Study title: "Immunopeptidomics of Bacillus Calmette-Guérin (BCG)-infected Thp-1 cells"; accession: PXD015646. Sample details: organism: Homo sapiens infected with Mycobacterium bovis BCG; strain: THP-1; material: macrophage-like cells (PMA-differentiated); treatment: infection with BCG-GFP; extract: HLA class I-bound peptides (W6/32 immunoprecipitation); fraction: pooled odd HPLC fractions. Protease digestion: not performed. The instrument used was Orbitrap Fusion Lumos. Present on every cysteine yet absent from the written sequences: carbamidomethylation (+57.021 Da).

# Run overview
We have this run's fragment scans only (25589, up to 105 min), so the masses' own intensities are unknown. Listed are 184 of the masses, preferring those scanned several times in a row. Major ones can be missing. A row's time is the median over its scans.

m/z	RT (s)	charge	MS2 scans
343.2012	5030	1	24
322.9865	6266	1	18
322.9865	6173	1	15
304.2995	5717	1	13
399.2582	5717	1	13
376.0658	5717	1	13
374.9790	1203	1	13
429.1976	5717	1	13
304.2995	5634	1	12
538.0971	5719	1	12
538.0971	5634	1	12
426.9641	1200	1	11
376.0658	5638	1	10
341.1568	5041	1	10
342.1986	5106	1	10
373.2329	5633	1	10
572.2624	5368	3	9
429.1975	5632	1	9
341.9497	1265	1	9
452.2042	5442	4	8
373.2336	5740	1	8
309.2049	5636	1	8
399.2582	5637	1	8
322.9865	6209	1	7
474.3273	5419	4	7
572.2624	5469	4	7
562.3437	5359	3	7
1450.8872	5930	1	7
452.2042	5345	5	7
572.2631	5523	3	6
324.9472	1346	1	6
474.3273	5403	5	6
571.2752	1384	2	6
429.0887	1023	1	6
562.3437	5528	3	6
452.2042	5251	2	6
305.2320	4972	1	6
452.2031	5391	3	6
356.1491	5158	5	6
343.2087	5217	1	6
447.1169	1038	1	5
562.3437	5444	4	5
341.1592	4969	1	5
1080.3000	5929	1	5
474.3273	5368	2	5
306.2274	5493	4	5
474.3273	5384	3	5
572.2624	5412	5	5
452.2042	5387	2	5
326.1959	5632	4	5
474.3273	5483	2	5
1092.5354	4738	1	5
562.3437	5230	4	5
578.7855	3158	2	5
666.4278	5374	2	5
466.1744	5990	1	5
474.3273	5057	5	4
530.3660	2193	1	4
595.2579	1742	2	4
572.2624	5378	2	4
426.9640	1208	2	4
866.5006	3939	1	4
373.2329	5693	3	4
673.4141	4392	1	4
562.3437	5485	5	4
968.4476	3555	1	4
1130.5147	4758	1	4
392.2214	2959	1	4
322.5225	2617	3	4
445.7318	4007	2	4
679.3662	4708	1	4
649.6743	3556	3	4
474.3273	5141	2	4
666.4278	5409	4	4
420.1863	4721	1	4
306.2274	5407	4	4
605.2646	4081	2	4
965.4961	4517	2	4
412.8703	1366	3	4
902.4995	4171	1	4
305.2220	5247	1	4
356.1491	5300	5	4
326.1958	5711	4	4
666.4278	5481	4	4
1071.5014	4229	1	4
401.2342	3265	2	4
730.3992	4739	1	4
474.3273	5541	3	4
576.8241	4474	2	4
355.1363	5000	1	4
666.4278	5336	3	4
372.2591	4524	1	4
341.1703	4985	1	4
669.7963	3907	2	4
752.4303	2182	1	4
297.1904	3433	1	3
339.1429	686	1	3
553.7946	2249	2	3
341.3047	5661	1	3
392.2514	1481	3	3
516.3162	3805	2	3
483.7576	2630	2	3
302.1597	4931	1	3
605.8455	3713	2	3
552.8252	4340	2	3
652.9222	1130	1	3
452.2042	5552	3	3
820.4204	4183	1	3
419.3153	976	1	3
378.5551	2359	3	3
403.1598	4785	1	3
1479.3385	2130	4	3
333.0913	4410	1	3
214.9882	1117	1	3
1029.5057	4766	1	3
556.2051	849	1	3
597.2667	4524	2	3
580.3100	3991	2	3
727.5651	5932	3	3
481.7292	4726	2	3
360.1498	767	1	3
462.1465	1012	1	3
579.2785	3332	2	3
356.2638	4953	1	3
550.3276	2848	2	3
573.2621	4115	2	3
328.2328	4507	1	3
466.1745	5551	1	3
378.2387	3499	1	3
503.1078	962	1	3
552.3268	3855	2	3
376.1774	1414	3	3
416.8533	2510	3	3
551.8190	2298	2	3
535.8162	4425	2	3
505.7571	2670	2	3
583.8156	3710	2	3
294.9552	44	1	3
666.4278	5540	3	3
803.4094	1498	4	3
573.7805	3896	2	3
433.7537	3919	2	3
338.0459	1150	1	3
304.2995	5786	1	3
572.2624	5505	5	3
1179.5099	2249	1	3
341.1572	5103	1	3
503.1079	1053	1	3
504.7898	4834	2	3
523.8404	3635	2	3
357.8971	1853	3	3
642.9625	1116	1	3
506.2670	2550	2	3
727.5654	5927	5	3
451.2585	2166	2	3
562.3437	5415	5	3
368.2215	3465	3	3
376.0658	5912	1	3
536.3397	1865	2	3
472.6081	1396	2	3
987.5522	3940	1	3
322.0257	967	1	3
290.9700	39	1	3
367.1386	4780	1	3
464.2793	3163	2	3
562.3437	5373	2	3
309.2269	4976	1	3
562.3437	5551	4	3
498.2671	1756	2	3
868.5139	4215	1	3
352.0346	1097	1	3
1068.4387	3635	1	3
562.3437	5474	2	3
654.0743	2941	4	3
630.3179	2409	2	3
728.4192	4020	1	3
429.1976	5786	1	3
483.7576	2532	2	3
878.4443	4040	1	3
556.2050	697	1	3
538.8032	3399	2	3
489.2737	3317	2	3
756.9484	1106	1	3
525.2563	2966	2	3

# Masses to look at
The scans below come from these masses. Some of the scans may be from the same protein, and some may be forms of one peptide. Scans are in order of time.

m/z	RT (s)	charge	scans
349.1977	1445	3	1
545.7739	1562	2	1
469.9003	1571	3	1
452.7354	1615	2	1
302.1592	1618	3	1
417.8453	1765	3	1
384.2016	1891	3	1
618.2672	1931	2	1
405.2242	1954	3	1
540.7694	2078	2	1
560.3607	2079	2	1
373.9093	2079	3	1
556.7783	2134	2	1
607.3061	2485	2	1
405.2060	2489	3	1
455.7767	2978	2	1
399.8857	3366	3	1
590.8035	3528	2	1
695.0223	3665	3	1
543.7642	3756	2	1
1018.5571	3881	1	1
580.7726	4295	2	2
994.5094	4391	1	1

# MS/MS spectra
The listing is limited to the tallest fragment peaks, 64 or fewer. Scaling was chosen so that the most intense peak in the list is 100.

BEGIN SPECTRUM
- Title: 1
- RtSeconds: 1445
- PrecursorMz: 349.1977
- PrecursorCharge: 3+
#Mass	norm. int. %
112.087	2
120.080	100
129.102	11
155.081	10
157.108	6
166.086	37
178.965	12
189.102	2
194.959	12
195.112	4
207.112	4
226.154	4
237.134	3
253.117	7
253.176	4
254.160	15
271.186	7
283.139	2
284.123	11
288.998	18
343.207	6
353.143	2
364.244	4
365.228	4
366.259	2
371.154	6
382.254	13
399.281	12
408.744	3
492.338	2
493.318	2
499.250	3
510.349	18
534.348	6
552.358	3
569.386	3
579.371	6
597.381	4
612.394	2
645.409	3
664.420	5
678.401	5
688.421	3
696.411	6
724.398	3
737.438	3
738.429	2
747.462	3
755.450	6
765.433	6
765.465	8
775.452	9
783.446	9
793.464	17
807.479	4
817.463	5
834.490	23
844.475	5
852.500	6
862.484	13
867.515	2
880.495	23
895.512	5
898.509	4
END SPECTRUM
Annotation:
166.086	y1 +F
253.117	y2 +S
793.464	b7
880.495	b8 +S
775.452	b7-H2O
862.484	b8-H2O
765.465	a7
852.500	a8
195.112	int PP
112.087	imm(R-NH3)
120.080	imm(F)
Leading candidate: NPPLKSRSF
ID confidence: 0.40
Competing matches: NPPLKRSSF (0.10)
From: Oxysterol-binding protein-related protein 11 (OSBPL11, Q9BXB4, Homo sapiens), if the peptide is right

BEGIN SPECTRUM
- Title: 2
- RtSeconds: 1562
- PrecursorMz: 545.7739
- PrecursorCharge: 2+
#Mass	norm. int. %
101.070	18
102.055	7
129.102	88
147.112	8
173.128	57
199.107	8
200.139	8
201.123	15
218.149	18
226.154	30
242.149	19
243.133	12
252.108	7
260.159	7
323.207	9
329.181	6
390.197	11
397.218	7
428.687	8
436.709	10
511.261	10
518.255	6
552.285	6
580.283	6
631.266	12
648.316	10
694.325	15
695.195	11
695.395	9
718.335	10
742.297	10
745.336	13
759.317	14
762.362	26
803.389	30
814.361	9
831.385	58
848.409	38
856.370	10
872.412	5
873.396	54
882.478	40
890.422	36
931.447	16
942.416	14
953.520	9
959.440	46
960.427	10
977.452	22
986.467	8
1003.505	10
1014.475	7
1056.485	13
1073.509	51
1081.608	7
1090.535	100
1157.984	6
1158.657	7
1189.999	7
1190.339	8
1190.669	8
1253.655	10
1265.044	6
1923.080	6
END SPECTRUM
Annotation:
260.159	y2 +QL
397.218	y3 +H
511.261	y4 +N
648.316	y5 +H
762.362	y6 +N
890.422	y7 +Q
1003.505	y8 +L
201.123	b2 +SL
329.181	b3 +Q
580.283	b5 +NH
694.325	b6 +N
831.385	b7 +H
959.440	b8 +Q
242.149	y2-H2O
243.133	y2-NH3
745.336	y6-NH3
873.396	y7-NH3
814.361	b7-NH3
942.416	b8-NH3
173.128	a2
552.285	a5
803.389	a7
931.447	a8
1090.535	p
101.070	imm(Q)
Leading candidate: SLQNHNHQL
ID confidence: 0.99
From: E3 ubiquitin-protein ligase BRE1A (RNF20, Q5VTR2, Homo sapiens) (or a close relative)

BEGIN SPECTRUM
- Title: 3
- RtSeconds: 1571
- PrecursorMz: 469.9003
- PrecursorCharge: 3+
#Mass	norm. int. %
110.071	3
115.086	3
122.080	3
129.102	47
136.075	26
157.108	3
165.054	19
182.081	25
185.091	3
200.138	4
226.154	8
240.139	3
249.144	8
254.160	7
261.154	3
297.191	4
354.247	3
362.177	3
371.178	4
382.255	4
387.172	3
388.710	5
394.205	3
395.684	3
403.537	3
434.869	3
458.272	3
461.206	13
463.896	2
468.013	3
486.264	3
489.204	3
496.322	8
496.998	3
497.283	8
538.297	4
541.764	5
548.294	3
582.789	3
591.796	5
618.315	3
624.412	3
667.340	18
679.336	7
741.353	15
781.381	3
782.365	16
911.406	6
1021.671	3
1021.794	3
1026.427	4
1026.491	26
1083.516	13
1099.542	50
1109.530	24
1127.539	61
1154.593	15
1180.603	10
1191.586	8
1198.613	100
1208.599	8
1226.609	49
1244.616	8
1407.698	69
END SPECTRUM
Annotation:
182.081	y1 +Y
538.297	y4 +RTV
667.340	y5 +E
782.365	y6 +D
911.406	y7 +E
1026.427	y8 +D
254.160	b2 +RP
382.255	b3 +K
497.283	b4 +D
249.144	b4(2+)
741.353	b6 +ED
371.178	b6(2+)
1026.491	b8 +ER
1127.539	b9 +T
1226.609	b10 +V
240.139	b4-H2O(2+)
362.177	b6-H2O(2+)
1109.530	b9-H2O
1208.599	b10-H2O
1099.542	a9
1198.613	a10
463.896	p-H2O(3+)
226.154	int PK
486.264	int ERTV
136.075	imm(Y)
Leading candidate: RPKDEDERTVY
ID confidence: 0.99
From: La-related protein 7 (LARP7, Q4G0J3, Homo sapiens)

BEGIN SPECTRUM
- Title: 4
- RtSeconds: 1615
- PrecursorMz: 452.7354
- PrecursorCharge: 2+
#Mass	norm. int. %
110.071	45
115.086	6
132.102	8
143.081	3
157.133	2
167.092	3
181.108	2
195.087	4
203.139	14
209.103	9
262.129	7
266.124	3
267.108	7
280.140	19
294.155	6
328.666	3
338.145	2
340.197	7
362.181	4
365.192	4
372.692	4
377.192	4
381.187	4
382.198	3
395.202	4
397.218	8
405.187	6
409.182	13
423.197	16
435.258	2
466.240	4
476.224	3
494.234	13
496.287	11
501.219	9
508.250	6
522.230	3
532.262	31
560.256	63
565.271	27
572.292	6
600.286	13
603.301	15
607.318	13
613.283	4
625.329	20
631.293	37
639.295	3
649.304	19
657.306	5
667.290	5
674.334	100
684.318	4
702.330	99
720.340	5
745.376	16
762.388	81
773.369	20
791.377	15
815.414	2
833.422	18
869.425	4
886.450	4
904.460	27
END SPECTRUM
Annotation:
132.102	y1 +L
203.139	y2 +A
340.197	y3 +H
397.218	y4 +G
496.287	y5 +V
625.329	y6 +E
762.388	y7 +H
833.422	y8 +A
143.081	b2 +AA
280.140	b3 +H
409.182	b4 +E
508.250	b5 +V
565.271	b6 +G
702.330	b7 +H
773.369	b8 +A
607.318	y6-H2O
372.692	y7-H2O(2+)
815.414	y8-H2O
262.129	b3-H2O
684.318	b7-H2O
115.086	a2
381.187	a4
674.334	a7
745.376	a8
904.460	p
167.092	int GH-CO
181.108	int AH-CO
195.087	int GH
209.103	int AH
266.124	int GHA
267.108	int HE
294.155	int VGH
338.145	int AHE
365.192	int VGHA
423.197	int HEVG
110.071	imm(H)
Leading candidate: AAHEVGHAL
ID confidence: 0.99
From: Matrix metalloproteinase-19 (MMP19, Q99542, Homo sapiens)

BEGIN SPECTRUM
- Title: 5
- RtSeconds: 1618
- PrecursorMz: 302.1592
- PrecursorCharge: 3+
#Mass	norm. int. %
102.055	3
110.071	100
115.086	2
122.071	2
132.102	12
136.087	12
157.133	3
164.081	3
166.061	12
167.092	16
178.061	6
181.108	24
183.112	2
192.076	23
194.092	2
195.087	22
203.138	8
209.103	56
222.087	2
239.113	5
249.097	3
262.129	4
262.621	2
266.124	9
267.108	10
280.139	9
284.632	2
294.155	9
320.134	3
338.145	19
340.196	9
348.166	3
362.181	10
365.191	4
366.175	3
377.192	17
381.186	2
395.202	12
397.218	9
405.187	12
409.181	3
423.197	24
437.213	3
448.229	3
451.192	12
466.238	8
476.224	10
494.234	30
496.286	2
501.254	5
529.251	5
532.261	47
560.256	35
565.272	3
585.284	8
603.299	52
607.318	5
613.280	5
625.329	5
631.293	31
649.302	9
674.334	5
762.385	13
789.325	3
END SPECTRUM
Same neutral mass as scan 4, in a different charge state and at about the same time. Recurring here: scan 4's b6, y1, y2, y3, y4, y5, y6 and y7.
Annotation:
132.102	y1 +L
203.138	y2 +A
340.196	y3 +H
397.218	y4 +G
496.286	y5 +V
625.329	y6 +E
762.385	y7 +H
280.139	b3 +AAH
409.181	b4 +E
565.272	b6 +VG
607.318	y6-H2O
262.129	b3-H2O
115.086	a2
381.186	a4
266.124	int GHA
294.155	int VGH
320.134	int AHE-H2O
338.145	int AHE
348.166	int HEV-H2O
365.191	int VGHA
366.175	int HEV
423.197	int HEVG
437.213	int AHEV
102.055	imm(E)
110.071	imm(H)
Leading candidate: AAHEVGHAL
ID confidence: 0.99
From: Matrix metalloproteinase-19 (MMP19, Q99542, Homo sapiens)

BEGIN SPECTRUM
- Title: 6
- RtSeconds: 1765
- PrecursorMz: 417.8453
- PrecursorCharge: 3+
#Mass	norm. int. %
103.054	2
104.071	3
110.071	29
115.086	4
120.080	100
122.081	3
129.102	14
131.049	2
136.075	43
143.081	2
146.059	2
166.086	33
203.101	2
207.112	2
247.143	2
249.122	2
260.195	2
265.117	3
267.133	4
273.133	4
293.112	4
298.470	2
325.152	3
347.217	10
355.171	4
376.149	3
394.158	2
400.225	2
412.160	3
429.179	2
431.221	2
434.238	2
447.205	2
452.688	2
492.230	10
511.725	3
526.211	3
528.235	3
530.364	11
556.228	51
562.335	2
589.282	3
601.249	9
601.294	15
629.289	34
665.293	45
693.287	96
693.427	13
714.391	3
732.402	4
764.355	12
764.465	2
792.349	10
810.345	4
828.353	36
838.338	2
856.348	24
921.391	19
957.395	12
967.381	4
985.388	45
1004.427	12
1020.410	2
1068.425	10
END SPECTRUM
Annotation:
166.086	y1 +F
267.133	y2 +T
556.228	b4
693.287	b5 +H
856.348	b6 +Y
985.388	b7 +E
249.122	y2-H2O
355.171	b3-CH4SO
492.230	b4-CH4SO
629.289	b5-CH4SO
792.349	b6-CH4SO
838.338	b6-H2O
921.391	b7-CH4SO
967.381	b7-H2O
1068.425	b8-H2O
528.235	a4
665.293	a5
828.353	a6
957.395	a7
265.117	int YE-CO
293.112	int YE
376.149	int YET-H2O
394.158	int YET
431.221	int RHH
110.071	imm(H)
120.080	imm(F)
136.075	imm(Y)
Leading candidate: M(ox)DRHHYETF
ID confidence: 0.99
From: Extracellular serine/threonine protein kinase FAM20C (FAM20C, Q8IXL6, Homo sapiens)

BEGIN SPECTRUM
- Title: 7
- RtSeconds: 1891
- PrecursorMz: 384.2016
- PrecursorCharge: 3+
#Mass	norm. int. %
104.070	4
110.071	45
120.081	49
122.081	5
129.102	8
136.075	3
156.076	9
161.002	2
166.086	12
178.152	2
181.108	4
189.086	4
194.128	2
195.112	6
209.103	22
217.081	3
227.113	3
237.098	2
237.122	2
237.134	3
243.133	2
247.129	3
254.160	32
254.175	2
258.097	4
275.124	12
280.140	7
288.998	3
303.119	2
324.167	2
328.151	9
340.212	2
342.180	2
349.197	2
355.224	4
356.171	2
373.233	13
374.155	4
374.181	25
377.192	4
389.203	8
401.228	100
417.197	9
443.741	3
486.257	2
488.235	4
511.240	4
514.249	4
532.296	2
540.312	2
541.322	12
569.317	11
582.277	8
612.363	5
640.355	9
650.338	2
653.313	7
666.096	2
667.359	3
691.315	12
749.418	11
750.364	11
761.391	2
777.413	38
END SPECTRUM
Annotation:
166.086	y1 +F
237.122	y2 +A
374.181	y3 +H
511.240	y4 +H
582.277	y5 +A
653.313	y6 +A
750.364	y7 +P
254.160	b2 +RP
401.228	b3 +F
569.317	b5 +PA
640.355	b6 +A
777.413	b7 +H
356.171	y3-H2O
237.134	b2-NH3
373.233	a3
541.322	a5
612.363	a6
749.418	a7
181.108	int AH-CO
209.103	int AH
247.129	int HH-CO
275.124	int HH
280.140	int AAH
342.180	int PFP
377.192	int PAAH
417.197	int AAHH
514.249	int PAAHH
110.071	imm(H)
120.081	imm(F)
Leading candidate: RPFPAAHHAF
ID confidence: 0.99
From: Homeobox protein SIX5 (SIX5, Q8N196, Homo sapiens)

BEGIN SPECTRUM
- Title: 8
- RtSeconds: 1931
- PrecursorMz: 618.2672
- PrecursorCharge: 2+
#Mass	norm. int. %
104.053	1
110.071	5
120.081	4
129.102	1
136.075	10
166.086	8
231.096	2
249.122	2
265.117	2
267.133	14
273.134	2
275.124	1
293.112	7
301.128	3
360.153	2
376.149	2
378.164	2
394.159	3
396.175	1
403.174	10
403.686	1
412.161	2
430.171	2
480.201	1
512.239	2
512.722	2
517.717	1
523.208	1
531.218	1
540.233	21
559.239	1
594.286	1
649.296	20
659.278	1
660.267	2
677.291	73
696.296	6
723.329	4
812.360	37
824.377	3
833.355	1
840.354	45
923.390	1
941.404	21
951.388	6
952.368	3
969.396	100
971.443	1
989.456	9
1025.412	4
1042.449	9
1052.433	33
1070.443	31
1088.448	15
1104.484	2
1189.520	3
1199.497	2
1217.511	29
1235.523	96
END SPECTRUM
Relative to scan 6, this peptide measures about 15.99 Da lighter. Recurring here: that scan's y1 and y2. Shifted by that mass: scan 6's b4 to 540.233, b5 to 677.291, b6 to 840.354, b7 to 969.396.
Annotation:
166.086	y1 +F
267.133	y2 +T
396.175	y3 +E
559.239	y4 +Y
696.296	y5 +H
833.355	y6 +H
989.456	y7 +R
1104.484	y8 +D
403.174	b3 +MDR
540.233	b4 +H
677.291	b5 +H
840.354	b6 +Y
969.396	b7 +E
1070.443	b8 +T
249.122	y2-H2O
378.164	y3-H2O
971.443	y7-H2O
523.208	b4-NH3
659.278	b5-H2O
660.267	b5-NH3
951.388	b7-H2O
952.368	b7-NH3
1052.433	b8-H2O
512.239	a4
649.296	a5
812.360	a6
941.404	a7
1042.449	a8
1235.523	p
231.096	int ET
265.117	int YE-CO
273.134	int HY-CO
275.124	int HH
293.112	int YE
301.128	int HY
376.149	int YET-H2O
394.159	int YET
412.161	int HYE-H2O
430.171	int HYE
531.218	int HYET
594.286	int RHHY
104.053	imm(M)
110.071	imm(H)
120.081	imm(F)
136.075	imm(Y)
Leading candidate: MDRHHYETF
ID confidence: 0.99
From: Extracellular serine/threonine protein kinase FAM20C (FAM20C, Q8IXL6, Homo sapiens)

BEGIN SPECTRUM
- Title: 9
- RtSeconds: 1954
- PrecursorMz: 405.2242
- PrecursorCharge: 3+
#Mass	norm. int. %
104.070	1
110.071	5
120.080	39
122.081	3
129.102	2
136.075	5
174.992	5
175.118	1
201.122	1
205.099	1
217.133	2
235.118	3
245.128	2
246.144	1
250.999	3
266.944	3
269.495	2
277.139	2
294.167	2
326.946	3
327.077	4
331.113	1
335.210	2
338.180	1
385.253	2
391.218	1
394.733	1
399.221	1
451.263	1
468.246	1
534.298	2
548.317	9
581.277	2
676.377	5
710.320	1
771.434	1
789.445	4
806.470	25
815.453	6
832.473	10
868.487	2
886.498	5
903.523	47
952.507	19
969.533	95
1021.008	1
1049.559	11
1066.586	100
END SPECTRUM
Annotation:
338.180	y2 +RY
451.263	y3 +L
548.317	y4 +P
676.377	y5 +Q
832.473	y6 +R
969.533	y7 +H
1066.586	y8 +P
245.128	b2 +FP
815.453	y6-NH3
952.507	y7-NH3
1049.559	y8-NH3
217.133	a2
399.221	p-H2O(3+)
235.118	int PH
294.167	int HR
391.218	int PHR
110.071	imm(H)
120.080	imm(F)
136.075	imm(Y)
Leading candidate: FPHRQPLRY
ID confidence: 0.99
From: Large ribosomal subunit protein mL38 (MRPL38, Q96DV4, Homo sapiens)

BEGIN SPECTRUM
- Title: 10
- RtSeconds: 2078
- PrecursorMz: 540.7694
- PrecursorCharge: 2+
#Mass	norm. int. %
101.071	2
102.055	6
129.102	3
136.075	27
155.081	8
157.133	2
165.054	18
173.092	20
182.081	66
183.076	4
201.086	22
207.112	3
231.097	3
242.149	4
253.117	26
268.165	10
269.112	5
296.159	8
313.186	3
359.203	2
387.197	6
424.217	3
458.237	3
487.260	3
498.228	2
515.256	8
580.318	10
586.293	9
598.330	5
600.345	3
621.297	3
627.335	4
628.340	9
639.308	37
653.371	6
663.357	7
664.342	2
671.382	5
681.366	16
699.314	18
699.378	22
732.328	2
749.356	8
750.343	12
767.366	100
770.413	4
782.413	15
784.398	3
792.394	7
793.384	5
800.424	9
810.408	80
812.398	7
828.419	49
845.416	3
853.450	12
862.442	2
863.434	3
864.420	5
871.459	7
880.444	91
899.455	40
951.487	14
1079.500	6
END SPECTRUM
Annotation:
182.081	y1 +Y
253.117	y2 +A
639.308	y5 +RTE
767.366	y6 +Q
880.444	y7 +I
951.487	y8 +A
201.086	b2 +EA
598.330	b5 +IQR
699.378	b6 +T
828.419	b7 +E
899.455	b8 +A
621.297	y5-H2O
749.356	y6-H2O
750.343	y6-NH3
862.442	y7-H2O
183.076	b2-H2O
296.159	b3-H2O
424.217	b4-H2O
580.318	b5-H2O
681.366	b6-H2O
810.408	b7-H2O
102.055	a1
173.092	a2
671.382	a6
800.424	a7
871.459	a8
231.097	int TE
242.149	int IQ
313.186	int AIQ
387.197	int RTE
458.237	int RTEA
515.256	int QRTE
101.071	imm(Q)
136.075	imm(Y)
Leading candidate: EAIQRTEAY
ID confidence: 0.99
From: Protein transport protein Sec16A (SEC16A, O15027, Homo sapiens)

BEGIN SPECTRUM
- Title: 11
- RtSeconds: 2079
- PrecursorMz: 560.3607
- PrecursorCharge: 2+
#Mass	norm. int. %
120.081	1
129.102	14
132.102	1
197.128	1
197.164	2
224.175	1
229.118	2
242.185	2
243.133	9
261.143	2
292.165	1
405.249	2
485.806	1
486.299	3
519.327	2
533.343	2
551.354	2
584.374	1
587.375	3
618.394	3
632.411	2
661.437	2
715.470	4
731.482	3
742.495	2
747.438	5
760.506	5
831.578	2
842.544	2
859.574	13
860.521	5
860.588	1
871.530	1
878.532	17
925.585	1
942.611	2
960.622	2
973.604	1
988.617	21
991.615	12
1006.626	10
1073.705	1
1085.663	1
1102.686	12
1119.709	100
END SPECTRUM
Annotation:
132.102	y1 +L
261.143	y2 +E
587.375	y5 +KVV
715.470	y6 +K
878.532	y7 +Y
991.615	y8 +L
242.185	b2 +KL
405.249	b3 +Y
533.343	b4 +K
661.437	b5 +K
760.506	b6 +V
859.574	b7 +V
988.617	b8 +E
243.133	y2-H2O
860.521	y7-H2O
973.604	y8-H2O
224.175	b2-H2O
742.495	b6-H2O
842.544	b7-NH3
485.806	b8-H2O(2+)
486.299	b8-NH3(2+)
831.578	a7
960.622	a8
551.354	p-H2O(2+)
1119.709	p
519.327	int YKKV
Leading candidate: KLYKKVVEL
ID confidence: 0.99
From: Ras and Rab interactor 3 (RIN3, Q8TB24, Homo sapiens)

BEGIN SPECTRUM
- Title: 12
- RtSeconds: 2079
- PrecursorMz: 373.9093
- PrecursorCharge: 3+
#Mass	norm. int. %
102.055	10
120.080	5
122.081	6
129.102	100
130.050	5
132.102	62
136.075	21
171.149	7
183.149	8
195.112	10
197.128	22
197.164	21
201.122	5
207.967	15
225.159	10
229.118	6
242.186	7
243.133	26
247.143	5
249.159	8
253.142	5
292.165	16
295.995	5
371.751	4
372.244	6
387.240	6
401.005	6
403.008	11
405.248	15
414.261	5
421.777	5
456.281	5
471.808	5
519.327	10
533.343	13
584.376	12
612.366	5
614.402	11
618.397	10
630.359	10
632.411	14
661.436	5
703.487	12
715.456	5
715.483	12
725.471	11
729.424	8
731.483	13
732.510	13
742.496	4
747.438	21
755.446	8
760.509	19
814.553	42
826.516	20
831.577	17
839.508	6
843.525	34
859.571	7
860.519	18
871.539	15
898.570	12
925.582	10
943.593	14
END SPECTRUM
Same neutral mass as scan 11, at another charge and at about the same time. Shared peaks include that scan's b2, b3, b4, b5, b6, b7 and y1.
Annotation:
132.102	y1 +L
242.186	b2 +KL
405.248	b3 +Y
533.343	b4 +K
661.436	b5 +K
760.509	b6 +V
859.571	b7 +V
243.133	y2-H2O
860.519	y7-H2O
225.159	b2-NH3
387.240	b3-H2O
742.496	b6-H2O
371.751	b6-H2O(2+)
372.244	b6-NH3(2+)
421.777	b7-NH3(2+)
732.510	a6
831.577	a7
456.281	int KVVE
519.327	int YKKV
102.055	imm(E)
136.075	imm(Y)
Leading candidate: KLYKKVVEL
ID confidence: 0.99
From: Ras and Rab interactor 3 (RIN3, Q8TB24, Homo sapiens)

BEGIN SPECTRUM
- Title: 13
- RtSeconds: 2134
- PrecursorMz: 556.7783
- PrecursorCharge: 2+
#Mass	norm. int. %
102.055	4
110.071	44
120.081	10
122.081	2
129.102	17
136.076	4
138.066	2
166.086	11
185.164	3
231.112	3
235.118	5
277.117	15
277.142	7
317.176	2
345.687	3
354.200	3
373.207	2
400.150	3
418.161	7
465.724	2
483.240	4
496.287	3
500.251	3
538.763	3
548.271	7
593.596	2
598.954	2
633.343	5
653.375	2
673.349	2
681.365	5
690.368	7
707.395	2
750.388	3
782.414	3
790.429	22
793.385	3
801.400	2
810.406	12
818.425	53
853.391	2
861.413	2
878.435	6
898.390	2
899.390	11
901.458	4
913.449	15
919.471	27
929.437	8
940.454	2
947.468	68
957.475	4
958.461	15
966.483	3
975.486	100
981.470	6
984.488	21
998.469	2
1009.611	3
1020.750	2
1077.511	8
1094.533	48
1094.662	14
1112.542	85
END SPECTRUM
Annotation:
166.086	y1 +F
878.435	y7
975.486	y8 +P
235.118	b2 +HP
633.343	b5 +RLE
317.176	b5(2+)
690.368	b6 +G
345.687	b6(2+)
818.425	b7 +Q
947.468	b8 +E
277.117	y2-H2O
861.413	y7-NH3
957.475	y8-H2O
958.461	y8-NH3
373.207	b3-H2O
801.400	b7-NH3
465.724	b8-NH3(2+)
790.429	a7
919.471	a8
1112.542	p
496.287	int PRLE
681.365	int PRLEGQ
102.055	imm(E)
110.071	imm(H)
120.081	imm(F)
Leading candidate: HPRLEGQEF
ID confidence: 0.99
From: KAT8 regulatory NSL complex subunit 2 (KANSL2, Q9H9L4, Homo sapiens)

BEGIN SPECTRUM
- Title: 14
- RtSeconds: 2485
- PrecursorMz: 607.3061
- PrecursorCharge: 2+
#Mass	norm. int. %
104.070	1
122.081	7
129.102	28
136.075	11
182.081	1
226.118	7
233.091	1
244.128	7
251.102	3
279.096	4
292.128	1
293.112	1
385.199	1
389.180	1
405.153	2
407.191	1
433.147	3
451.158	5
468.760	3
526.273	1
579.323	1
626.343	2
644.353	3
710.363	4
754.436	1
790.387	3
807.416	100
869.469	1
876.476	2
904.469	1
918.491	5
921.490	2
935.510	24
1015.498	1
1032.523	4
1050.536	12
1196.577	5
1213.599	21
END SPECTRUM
Annotation:
182.081	y1 +Y
579.323	y4 +RIQ
710.363	y5 +M
807.416	y6 +P
935.510	y7 +K
1050.536	y8 +D
279.096	b2 +YD
407.191	b3 +K
904.469	b7
1032.523	b8 +Q
292.128	y2-H2O
293.112	y2-NH3
790.387	y6-NH3
918.491	y7-NH3
389.180	b3-H2O
1015.498	b8-NH3
251.102	a2
876.476	a7
1213.599	p
244.128	int DK
385.199	int PMR
626.343	int PMRIQ
136.075	imm(Y)
Leading candidate: YDKPMRIQY
ID confidence: 0.99
From: U1 small nuclear ribonucleoprotein A (SNRPA, P09012, Homo sapiens)

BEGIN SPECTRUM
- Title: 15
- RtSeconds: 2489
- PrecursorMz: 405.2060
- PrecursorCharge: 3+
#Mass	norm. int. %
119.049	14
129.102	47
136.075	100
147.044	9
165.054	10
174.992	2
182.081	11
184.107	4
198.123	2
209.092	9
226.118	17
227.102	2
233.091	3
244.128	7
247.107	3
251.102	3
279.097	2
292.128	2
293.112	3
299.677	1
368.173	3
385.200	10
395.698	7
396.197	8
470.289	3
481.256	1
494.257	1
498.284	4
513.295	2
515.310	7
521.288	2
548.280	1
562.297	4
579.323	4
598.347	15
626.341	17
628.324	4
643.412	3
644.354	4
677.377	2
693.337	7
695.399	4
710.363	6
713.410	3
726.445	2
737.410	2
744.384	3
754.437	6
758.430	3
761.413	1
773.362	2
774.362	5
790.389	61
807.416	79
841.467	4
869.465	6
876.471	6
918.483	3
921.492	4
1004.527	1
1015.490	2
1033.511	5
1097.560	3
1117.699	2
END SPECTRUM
The same neutral mass as scan 14, at another charge and at about the same time. The peaks in common include scan 14's b2, y1, y4, y5 and y6.
Annotation:
182.081	y1 +Y
579.323	y4 +RIQ
710.363	y5 +M
807.416	y6 +P
279.097	b2 +YD
396.197	b6(2+)
292.128	y2-H2O
293.112	y2-NH3
562.297	y4-NH3
693.337	y5-NH3
790.389	y6-NH3
395.698	y6-NH3(2+)
918.483	y7-NH3
1033.511	y8-NH3
774.362	b6-NH3
251.102	a2
244.128	int DK
385.200	int PMR
498.284	int PMRI
513.295	int KPMR
626.341	int PMRIQ
136.075	imm(Y)
Leading candidate: YDKPMRIQY
ID confidence: 0.99
From: U1 small nuclear ribonucleoprotein A (SNRPA, P09012, Homo sapiens)

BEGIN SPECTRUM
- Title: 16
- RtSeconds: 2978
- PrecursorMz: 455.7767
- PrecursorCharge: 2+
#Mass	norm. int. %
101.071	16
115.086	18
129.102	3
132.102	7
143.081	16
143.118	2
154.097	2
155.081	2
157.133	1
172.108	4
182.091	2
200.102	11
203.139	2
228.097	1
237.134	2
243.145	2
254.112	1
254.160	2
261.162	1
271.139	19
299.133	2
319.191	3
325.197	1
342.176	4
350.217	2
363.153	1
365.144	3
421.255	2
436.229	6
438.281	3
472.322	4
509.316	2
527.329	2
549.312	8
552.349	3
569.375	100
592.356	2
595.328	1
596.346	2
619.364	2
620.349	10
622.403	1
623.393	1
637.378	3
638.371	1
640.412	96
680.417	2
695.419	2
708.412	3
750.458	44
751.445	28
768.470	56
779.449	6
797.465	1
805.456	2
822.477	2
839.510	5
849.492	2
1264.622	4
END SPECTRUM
Annotation:
132.102	y1 +L
203.139	y2 +A
472.322	y4 +RL
569.375	y5 +P
640.412	y6 +A
768.470	y7 +Q
839.510	y8 +A
143.081	b2 +AA
271.139	b3 +Q
342.176	b4 +A
595.328	b6 +PR
708.412	b7 +L
779.449	b8 +A
552.349	y5-NH3
751.445	y7-NH3
822.477	y8-NH3
254.112	b3-NH3
115.086	a2
243.145	a3
680.417	a7
172.108	int AQ-CO
200.102	int AQ
254.160	int PR
325.197	int APR
438.281	int APRL
101.071	imm(Q)
Leading candidate: AAQAPRLAL
ID confidence: 0.99
From: Rho guanine nucleotide exchange factor 40 (ARHGEF40, Q8TER5, Homo sapiens)

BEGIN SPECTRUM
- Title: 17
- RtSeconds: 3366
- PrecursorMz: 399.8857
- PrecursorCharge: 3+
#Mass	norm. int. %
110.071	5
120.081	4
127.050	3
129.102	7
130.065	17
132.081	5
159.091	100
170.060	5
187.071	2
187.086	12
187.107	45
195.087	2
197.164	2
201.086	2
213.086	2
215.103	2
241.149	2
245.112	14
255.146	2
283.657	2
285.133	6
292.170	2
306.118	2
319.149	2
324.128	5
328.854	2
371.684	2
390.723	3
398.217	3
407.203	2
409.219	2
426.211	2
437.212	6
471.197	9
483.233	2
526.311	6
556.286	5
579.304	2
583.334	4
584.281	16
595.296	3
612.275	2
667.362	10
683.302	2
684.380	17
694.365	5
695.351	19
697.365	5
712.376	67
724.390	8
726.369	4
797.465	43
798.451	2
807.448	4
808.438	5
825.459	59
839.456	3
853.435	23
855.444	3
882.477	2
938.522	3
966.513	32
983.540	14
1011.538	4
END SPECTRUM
Annotation: none made
Leading candidate: unidentified

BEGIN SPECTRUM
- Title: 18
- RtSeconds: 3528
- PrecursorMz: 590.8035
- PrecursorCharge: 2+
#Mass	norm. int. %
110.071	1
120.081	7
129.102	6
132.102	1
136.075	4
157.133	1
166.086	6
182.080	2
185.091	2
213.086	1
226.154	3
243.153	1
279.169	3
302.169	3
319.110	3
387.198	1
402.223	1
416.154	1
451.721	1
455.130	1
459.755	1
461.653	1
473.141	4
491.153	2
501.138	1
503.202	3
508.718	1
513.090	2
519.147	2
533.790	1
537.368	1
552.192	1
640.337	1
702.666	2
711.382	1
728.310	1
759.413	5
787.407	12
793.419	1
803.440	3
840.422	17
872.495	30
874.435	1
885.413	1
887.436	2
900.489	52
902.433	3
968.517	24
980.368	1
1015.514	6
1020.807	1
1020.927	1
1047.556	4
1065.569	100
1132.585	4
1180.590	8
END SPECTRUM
Annotation:
166.086	y1 +F
279.169	y2 +L
711.382	y5 +REF
840.422	y6 +E
968.517	y7 +K
1065.569	y8 +P
213.086	b2 +DP
902.433	b7
451.721	b7(2+)
1015.514	b8 +L
1047.556	y8-H2O
885.413	b7-NH3
185.091	a2
874.435	a7
1180.590	p
226.154	int PK
640.337	int PKERE
787.407	int PKEREF
120.081	imm(F)
Leading candidate: DPKEREFLF
ID confidence: 0.99
From: Ribonucleoside-diphosphate reductase subunit M2 (RRM2, P31350, Homo sapiens)

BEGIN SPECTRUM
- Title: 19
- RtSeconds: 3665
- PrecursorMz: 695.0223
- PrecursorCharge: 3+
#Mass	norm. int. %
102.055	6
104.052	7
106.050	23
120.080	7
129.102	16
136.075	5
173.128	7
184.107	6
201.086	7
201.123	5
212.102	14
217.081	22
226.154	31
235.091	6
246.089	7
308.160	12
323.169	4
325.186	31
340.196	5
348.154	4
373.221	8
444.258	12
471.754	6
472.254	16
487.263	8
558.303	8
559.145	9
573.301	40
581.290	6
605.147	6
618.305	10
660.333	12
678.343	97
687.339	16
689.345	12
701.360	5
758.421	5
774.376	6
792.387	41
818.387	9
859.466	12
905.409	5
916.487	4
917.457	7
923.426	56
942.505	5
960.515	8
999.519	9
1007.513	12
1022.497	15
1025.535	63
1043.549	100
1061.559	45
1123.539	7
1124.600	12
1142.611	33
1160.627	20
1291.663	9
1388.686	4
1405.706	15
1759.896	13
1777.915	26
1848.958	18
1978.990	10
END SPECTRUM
Annotation:
106.050	y1 +S
235.091	y2 +E
581.290	y5 +KFA
678.343	y6 +P
792.387	y7 +N
923.426	y8 +M
1022.497	y9 +V
1123.539	y10 +T
212.102	b2 +NP
325.186	b3 +L
472.254	b4 +F
758.421	b7 +KSA
859.466	b8 +T
960.515	b9 +T
1061.559	b10 +T
1160.627	b11 +V
1291.663	b12 +M
1405.706	b13 +N
1777.915	b16 +PKF
1848.958	b17 +A
217.081	y2-H2O
660.333	y6-H2O
774.376	y7-H2O
905.409	y8-H2O
308.160	b3-NH3
942.505	b9-H2O
471.754	b9-H2O(2+)
1043.549	b10-H2O
1142.611	b11-H2O
1388.686	b13-NH3
1759.896	b16-H2O
184.107	a2
444.258	a4
689.345	p-NH3(3+)
173.128	int TV-CO
201.086	int AE
201.123	int TV
226.154	int PK
246.089	int MN
340.196	int NPK
348.154	int FAE
373.221	int PKF
487.263	int NPKF
573.301	int PKFAE
102.055	imm(E)
104.052	imm(M)
120.080	imm(F)
Leading candidate: NPLFKSATTTVMNPKFAES
ID confidence: 0.99
From: Integrin beta-2 (ITGB2, P05107, Homo sapiens)

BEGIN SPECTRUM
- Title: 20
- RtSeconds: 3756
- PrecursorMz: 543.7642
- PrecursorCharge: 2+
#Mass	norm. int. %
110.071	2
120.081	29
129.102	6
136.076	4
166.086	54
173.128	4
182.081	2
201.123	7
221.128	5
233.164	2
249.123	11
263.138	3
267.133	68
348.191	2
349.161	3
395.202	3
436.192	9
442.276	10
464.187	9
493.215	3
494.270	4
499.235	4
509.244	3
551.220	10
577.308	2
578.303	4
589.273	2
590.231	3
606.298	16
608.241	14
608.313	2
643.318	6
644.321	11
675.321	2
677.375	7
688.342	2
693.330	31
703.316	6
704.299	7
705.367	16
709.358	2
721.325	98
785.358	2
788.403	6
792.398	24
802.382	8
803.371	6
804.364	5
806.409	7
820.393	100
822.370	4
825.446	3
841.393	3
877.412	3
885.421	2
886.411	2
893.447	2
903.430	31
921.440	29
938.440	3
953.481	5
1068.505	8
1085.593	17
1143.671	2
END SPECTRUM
Annotation:
166.086	y1 +F
267.133	y2 +T
464.187	b4
551.220	b5 +S
608.241	b6 +G
721.325	b7 +L
820.393	b8 +V
921.440	b9 +T
249.123	y2-H2O
348.191	y3-H2O
953.481	y9-H2O
590.231	b6-H2O
703.316	b7-H2O
704.299	b7-NH3
802.382	b8-H2O
803.371	b8-NH3
903.430	b9-H2O
436.192	a4
693.330	a7
792.398	a8
893.447	a9
173.128	int VT-CO
201.123	int VT
349.161	int PNH
395.202	int HSGL
493.215	int PNHSG
606.298	int PNHSGL
110.071	imm(H)
120.081	imm(F)
Leading candidate: DPNHSGLVTF
ID confidence: 0.99
From: Alpha-actinin-4 (ACTN4, O43707, Homo sapiens)

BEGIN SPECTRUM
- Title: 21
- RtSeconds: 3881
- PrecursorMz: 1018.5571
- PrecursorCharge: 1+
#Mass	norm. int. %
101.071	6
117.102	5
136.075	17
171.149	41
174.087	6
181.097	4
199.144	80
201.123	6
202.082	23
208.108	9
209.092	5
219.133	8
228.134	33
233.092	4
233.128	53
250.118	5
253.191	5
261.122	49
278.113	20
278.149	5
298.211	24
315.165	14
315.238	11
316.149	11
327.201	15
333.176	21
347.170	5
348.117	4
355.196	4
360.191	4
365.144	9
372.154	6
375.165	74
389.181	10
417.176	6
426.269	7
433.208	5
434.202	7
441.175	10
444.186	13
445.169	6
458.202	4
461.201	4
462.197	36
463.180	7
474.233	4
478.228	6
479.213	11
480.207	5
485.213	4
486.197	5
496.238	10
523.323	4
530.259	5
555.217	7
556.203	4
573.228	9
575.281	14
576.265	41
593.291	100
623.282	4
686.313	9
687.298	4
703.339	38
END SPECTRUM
Annotation:
219.133	y2 +SL
333.176	y3 +N
496.238	y4 +Y
593.291	y5 +P
199.144	b2 +VV
298.211	b3 +V
426.269	b4 +Q
523.323	b5 +P
201.123	y2-H2O
315.165	y3-H2O
478.228	y4-H2O
479.213	y4-NH3
575.281	y5-H2O
576.265	y5-NH3
703.339	y6-H2O
171.149	a2
174.087	int NS-CO
202.082	int NS
228.134	int VQ
233.128	int PY-CO
250.118	int YN-CO
261.122	int PY
278.113	int YN
327.201	int VVQ
365.144	int YNS
375.165	int PYN
389.181	int QPY
462.197	int PYNS
101.071	imm(Q)
136.075	imm(Y)
Leading candidate: VVVQPYNSL
ID confidence: 0.99
From: Tubulin gamma-2 chain (TUBG2, Q9NRH3, Homo sapiens) (or a close relative)

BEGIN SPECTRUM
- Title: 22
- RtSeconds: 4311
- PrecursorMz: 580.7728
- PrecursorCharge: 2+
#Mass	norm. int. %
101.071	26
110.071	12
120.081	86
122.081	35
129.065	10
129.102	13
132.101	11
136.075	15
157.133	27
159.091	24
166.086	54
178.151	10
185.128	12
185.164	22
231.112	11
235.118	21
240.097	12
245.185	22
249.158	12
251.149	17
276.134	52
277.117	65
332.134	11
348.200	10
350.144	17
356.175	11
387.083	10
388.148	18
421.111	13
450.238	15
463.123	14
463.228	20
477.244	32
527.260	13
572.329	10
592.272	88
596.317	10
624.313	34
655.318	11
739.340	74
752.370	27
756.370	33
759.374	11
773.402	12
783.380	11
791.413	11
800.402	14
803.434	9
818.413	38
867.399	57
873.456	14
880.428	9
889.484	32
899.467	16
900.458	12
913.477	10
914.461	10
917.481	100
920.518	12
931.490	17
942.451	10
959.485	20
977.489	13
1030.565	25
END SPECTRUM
Annotation:
166.086	y1 +F
350.144	b3 +DPH
463.228	b4 +L
592.272	b5 +E
739.340	b6 +F
867.399	b7 +Q
276.134	y2-H2O
277.117	y2-NH3
332.134	b3-H2O
348.200	int PHL
477.244	int PHLE
527.260	int HLEF
624.313	int PHLEF
752.370	int PHLEFQ
101.071	imm(Q)
110.071	imm(H)
120.081	imm(F)
Leading candidate: DPHLEFQQF
ID confidence: 0.99
From: Proton-coupled folate transporter (SLC46A1, Q96NT5, Homo sapiens)

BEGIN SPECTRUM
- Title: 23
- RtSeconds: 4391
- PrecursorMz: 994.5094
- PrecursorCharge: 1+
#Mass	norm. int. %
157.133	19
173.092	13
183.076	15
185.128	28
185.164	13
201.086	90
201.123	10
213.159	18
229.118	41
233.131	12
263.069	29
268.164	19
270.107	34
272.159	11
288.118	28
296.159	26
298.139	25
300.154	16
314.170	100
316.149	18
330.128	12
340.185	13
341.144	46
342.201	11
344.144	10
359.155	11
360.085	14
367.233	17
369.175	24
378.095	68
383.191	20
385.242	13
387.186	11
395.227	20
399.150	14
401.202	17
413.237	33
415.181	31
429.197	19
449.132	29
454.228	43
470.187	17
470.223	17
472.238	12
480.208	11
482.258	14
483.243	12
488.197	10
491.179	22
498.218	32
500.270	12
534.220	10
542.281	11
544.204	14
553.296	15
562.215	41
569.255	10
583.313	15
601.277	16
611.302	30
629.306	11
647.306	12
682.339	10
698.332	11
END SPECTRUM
Annotation:
201.086	b2 +EA
314.170	b3 +I
413.237	b4 +V
542.281	b5 +E
629.306	b6 +S
395.227	b4-H2O
611.302	b6-H2O
682.339	b7-H2O
173.092	a2
385.242	a4
270.107	int ESA-H2O
272.159	int SAL
288.118	int ESA
298.139	int VES-H2O
316.149	int VES
342.201	int IVE
387.186	int VESA
401.202	int ESAL
Leading candidate: EAIVESALY
ID confidence: 0.85
From: Ras and Rab interactor 3 (RIN3, Q8TB24, Homo sapiens)

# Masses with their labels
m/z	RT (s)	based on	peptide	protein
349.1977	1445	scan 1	NPPLKSRSF (only a guess)	OSBPL11, if the peptide is right
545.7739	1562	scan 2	SLQNHNHQL	RNF20 (or a close relative)
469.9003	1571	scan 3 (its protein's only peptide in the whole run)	RPKDEDERTVY	LARP7 (rests on one peptide)
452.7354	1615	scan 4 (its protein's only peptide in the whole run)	AAHEVGHAL	MMP19 (rests on one peptide)
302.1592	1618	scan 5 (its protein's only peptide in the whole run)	AAHEVGHAL	MMP19 (rests on one peptide)
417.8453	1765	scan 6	M(ox)DRHHYETF	FAM20C
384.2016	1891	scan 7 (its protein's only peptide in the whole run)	RPFPAAHHAF	SIX5 (rests on one peptide)
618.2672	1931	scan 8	MDRHHYETF	FAM20C
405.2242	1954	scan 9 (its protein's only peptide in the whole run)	FPHRQPLRY	MRPL38 (rests on one peptide)
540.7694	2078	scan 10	EAIQRTEAY	SEC16A
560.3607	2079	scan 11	KLYKKVVEL	RIN3
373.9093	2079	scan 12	KLYKKVVEL	RIN3
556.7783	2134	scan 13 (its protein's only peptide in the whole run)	HPRLEGQEF	KANSL2 (rests on one peptide)
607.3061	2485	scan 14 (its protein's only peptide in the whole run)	YDKPMRIQY	SNRPA (rests on one peptide)
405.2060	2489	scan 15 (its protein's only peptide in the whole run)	YDKPMRIQY	SNRPA (rests on one peptide)
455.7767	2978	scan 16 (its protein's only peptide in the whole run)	AAQAPRLAL	ARHGEF40 (rests on one peptide)
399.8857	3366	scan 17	unknown	-
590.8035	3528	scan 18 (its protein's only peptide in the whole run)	DPKEREFLF	RRM2 (rests on one peptide)
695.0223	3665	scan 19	NPLFKSATTTVMNPKFAES	ITGB2
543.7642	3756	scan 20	DPNHSGLVTF	ACTN4
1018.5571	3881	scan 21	VVVQPYNSL	TUBG2 (or a close relative)
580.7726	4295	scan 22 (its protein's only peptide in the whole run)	DPHLEFQQF	SLC46A1 (rests on one peptide)
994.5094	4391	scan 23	EAIVESALY	RIN3

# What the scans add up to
- Scans 11, 12 and 23: 2 peptides of Ras and Rab interactor 3 (RIN3, Q8TB24, Homo sapiens). These scans cover residues 600-608 and 676-684 of its 985 residues.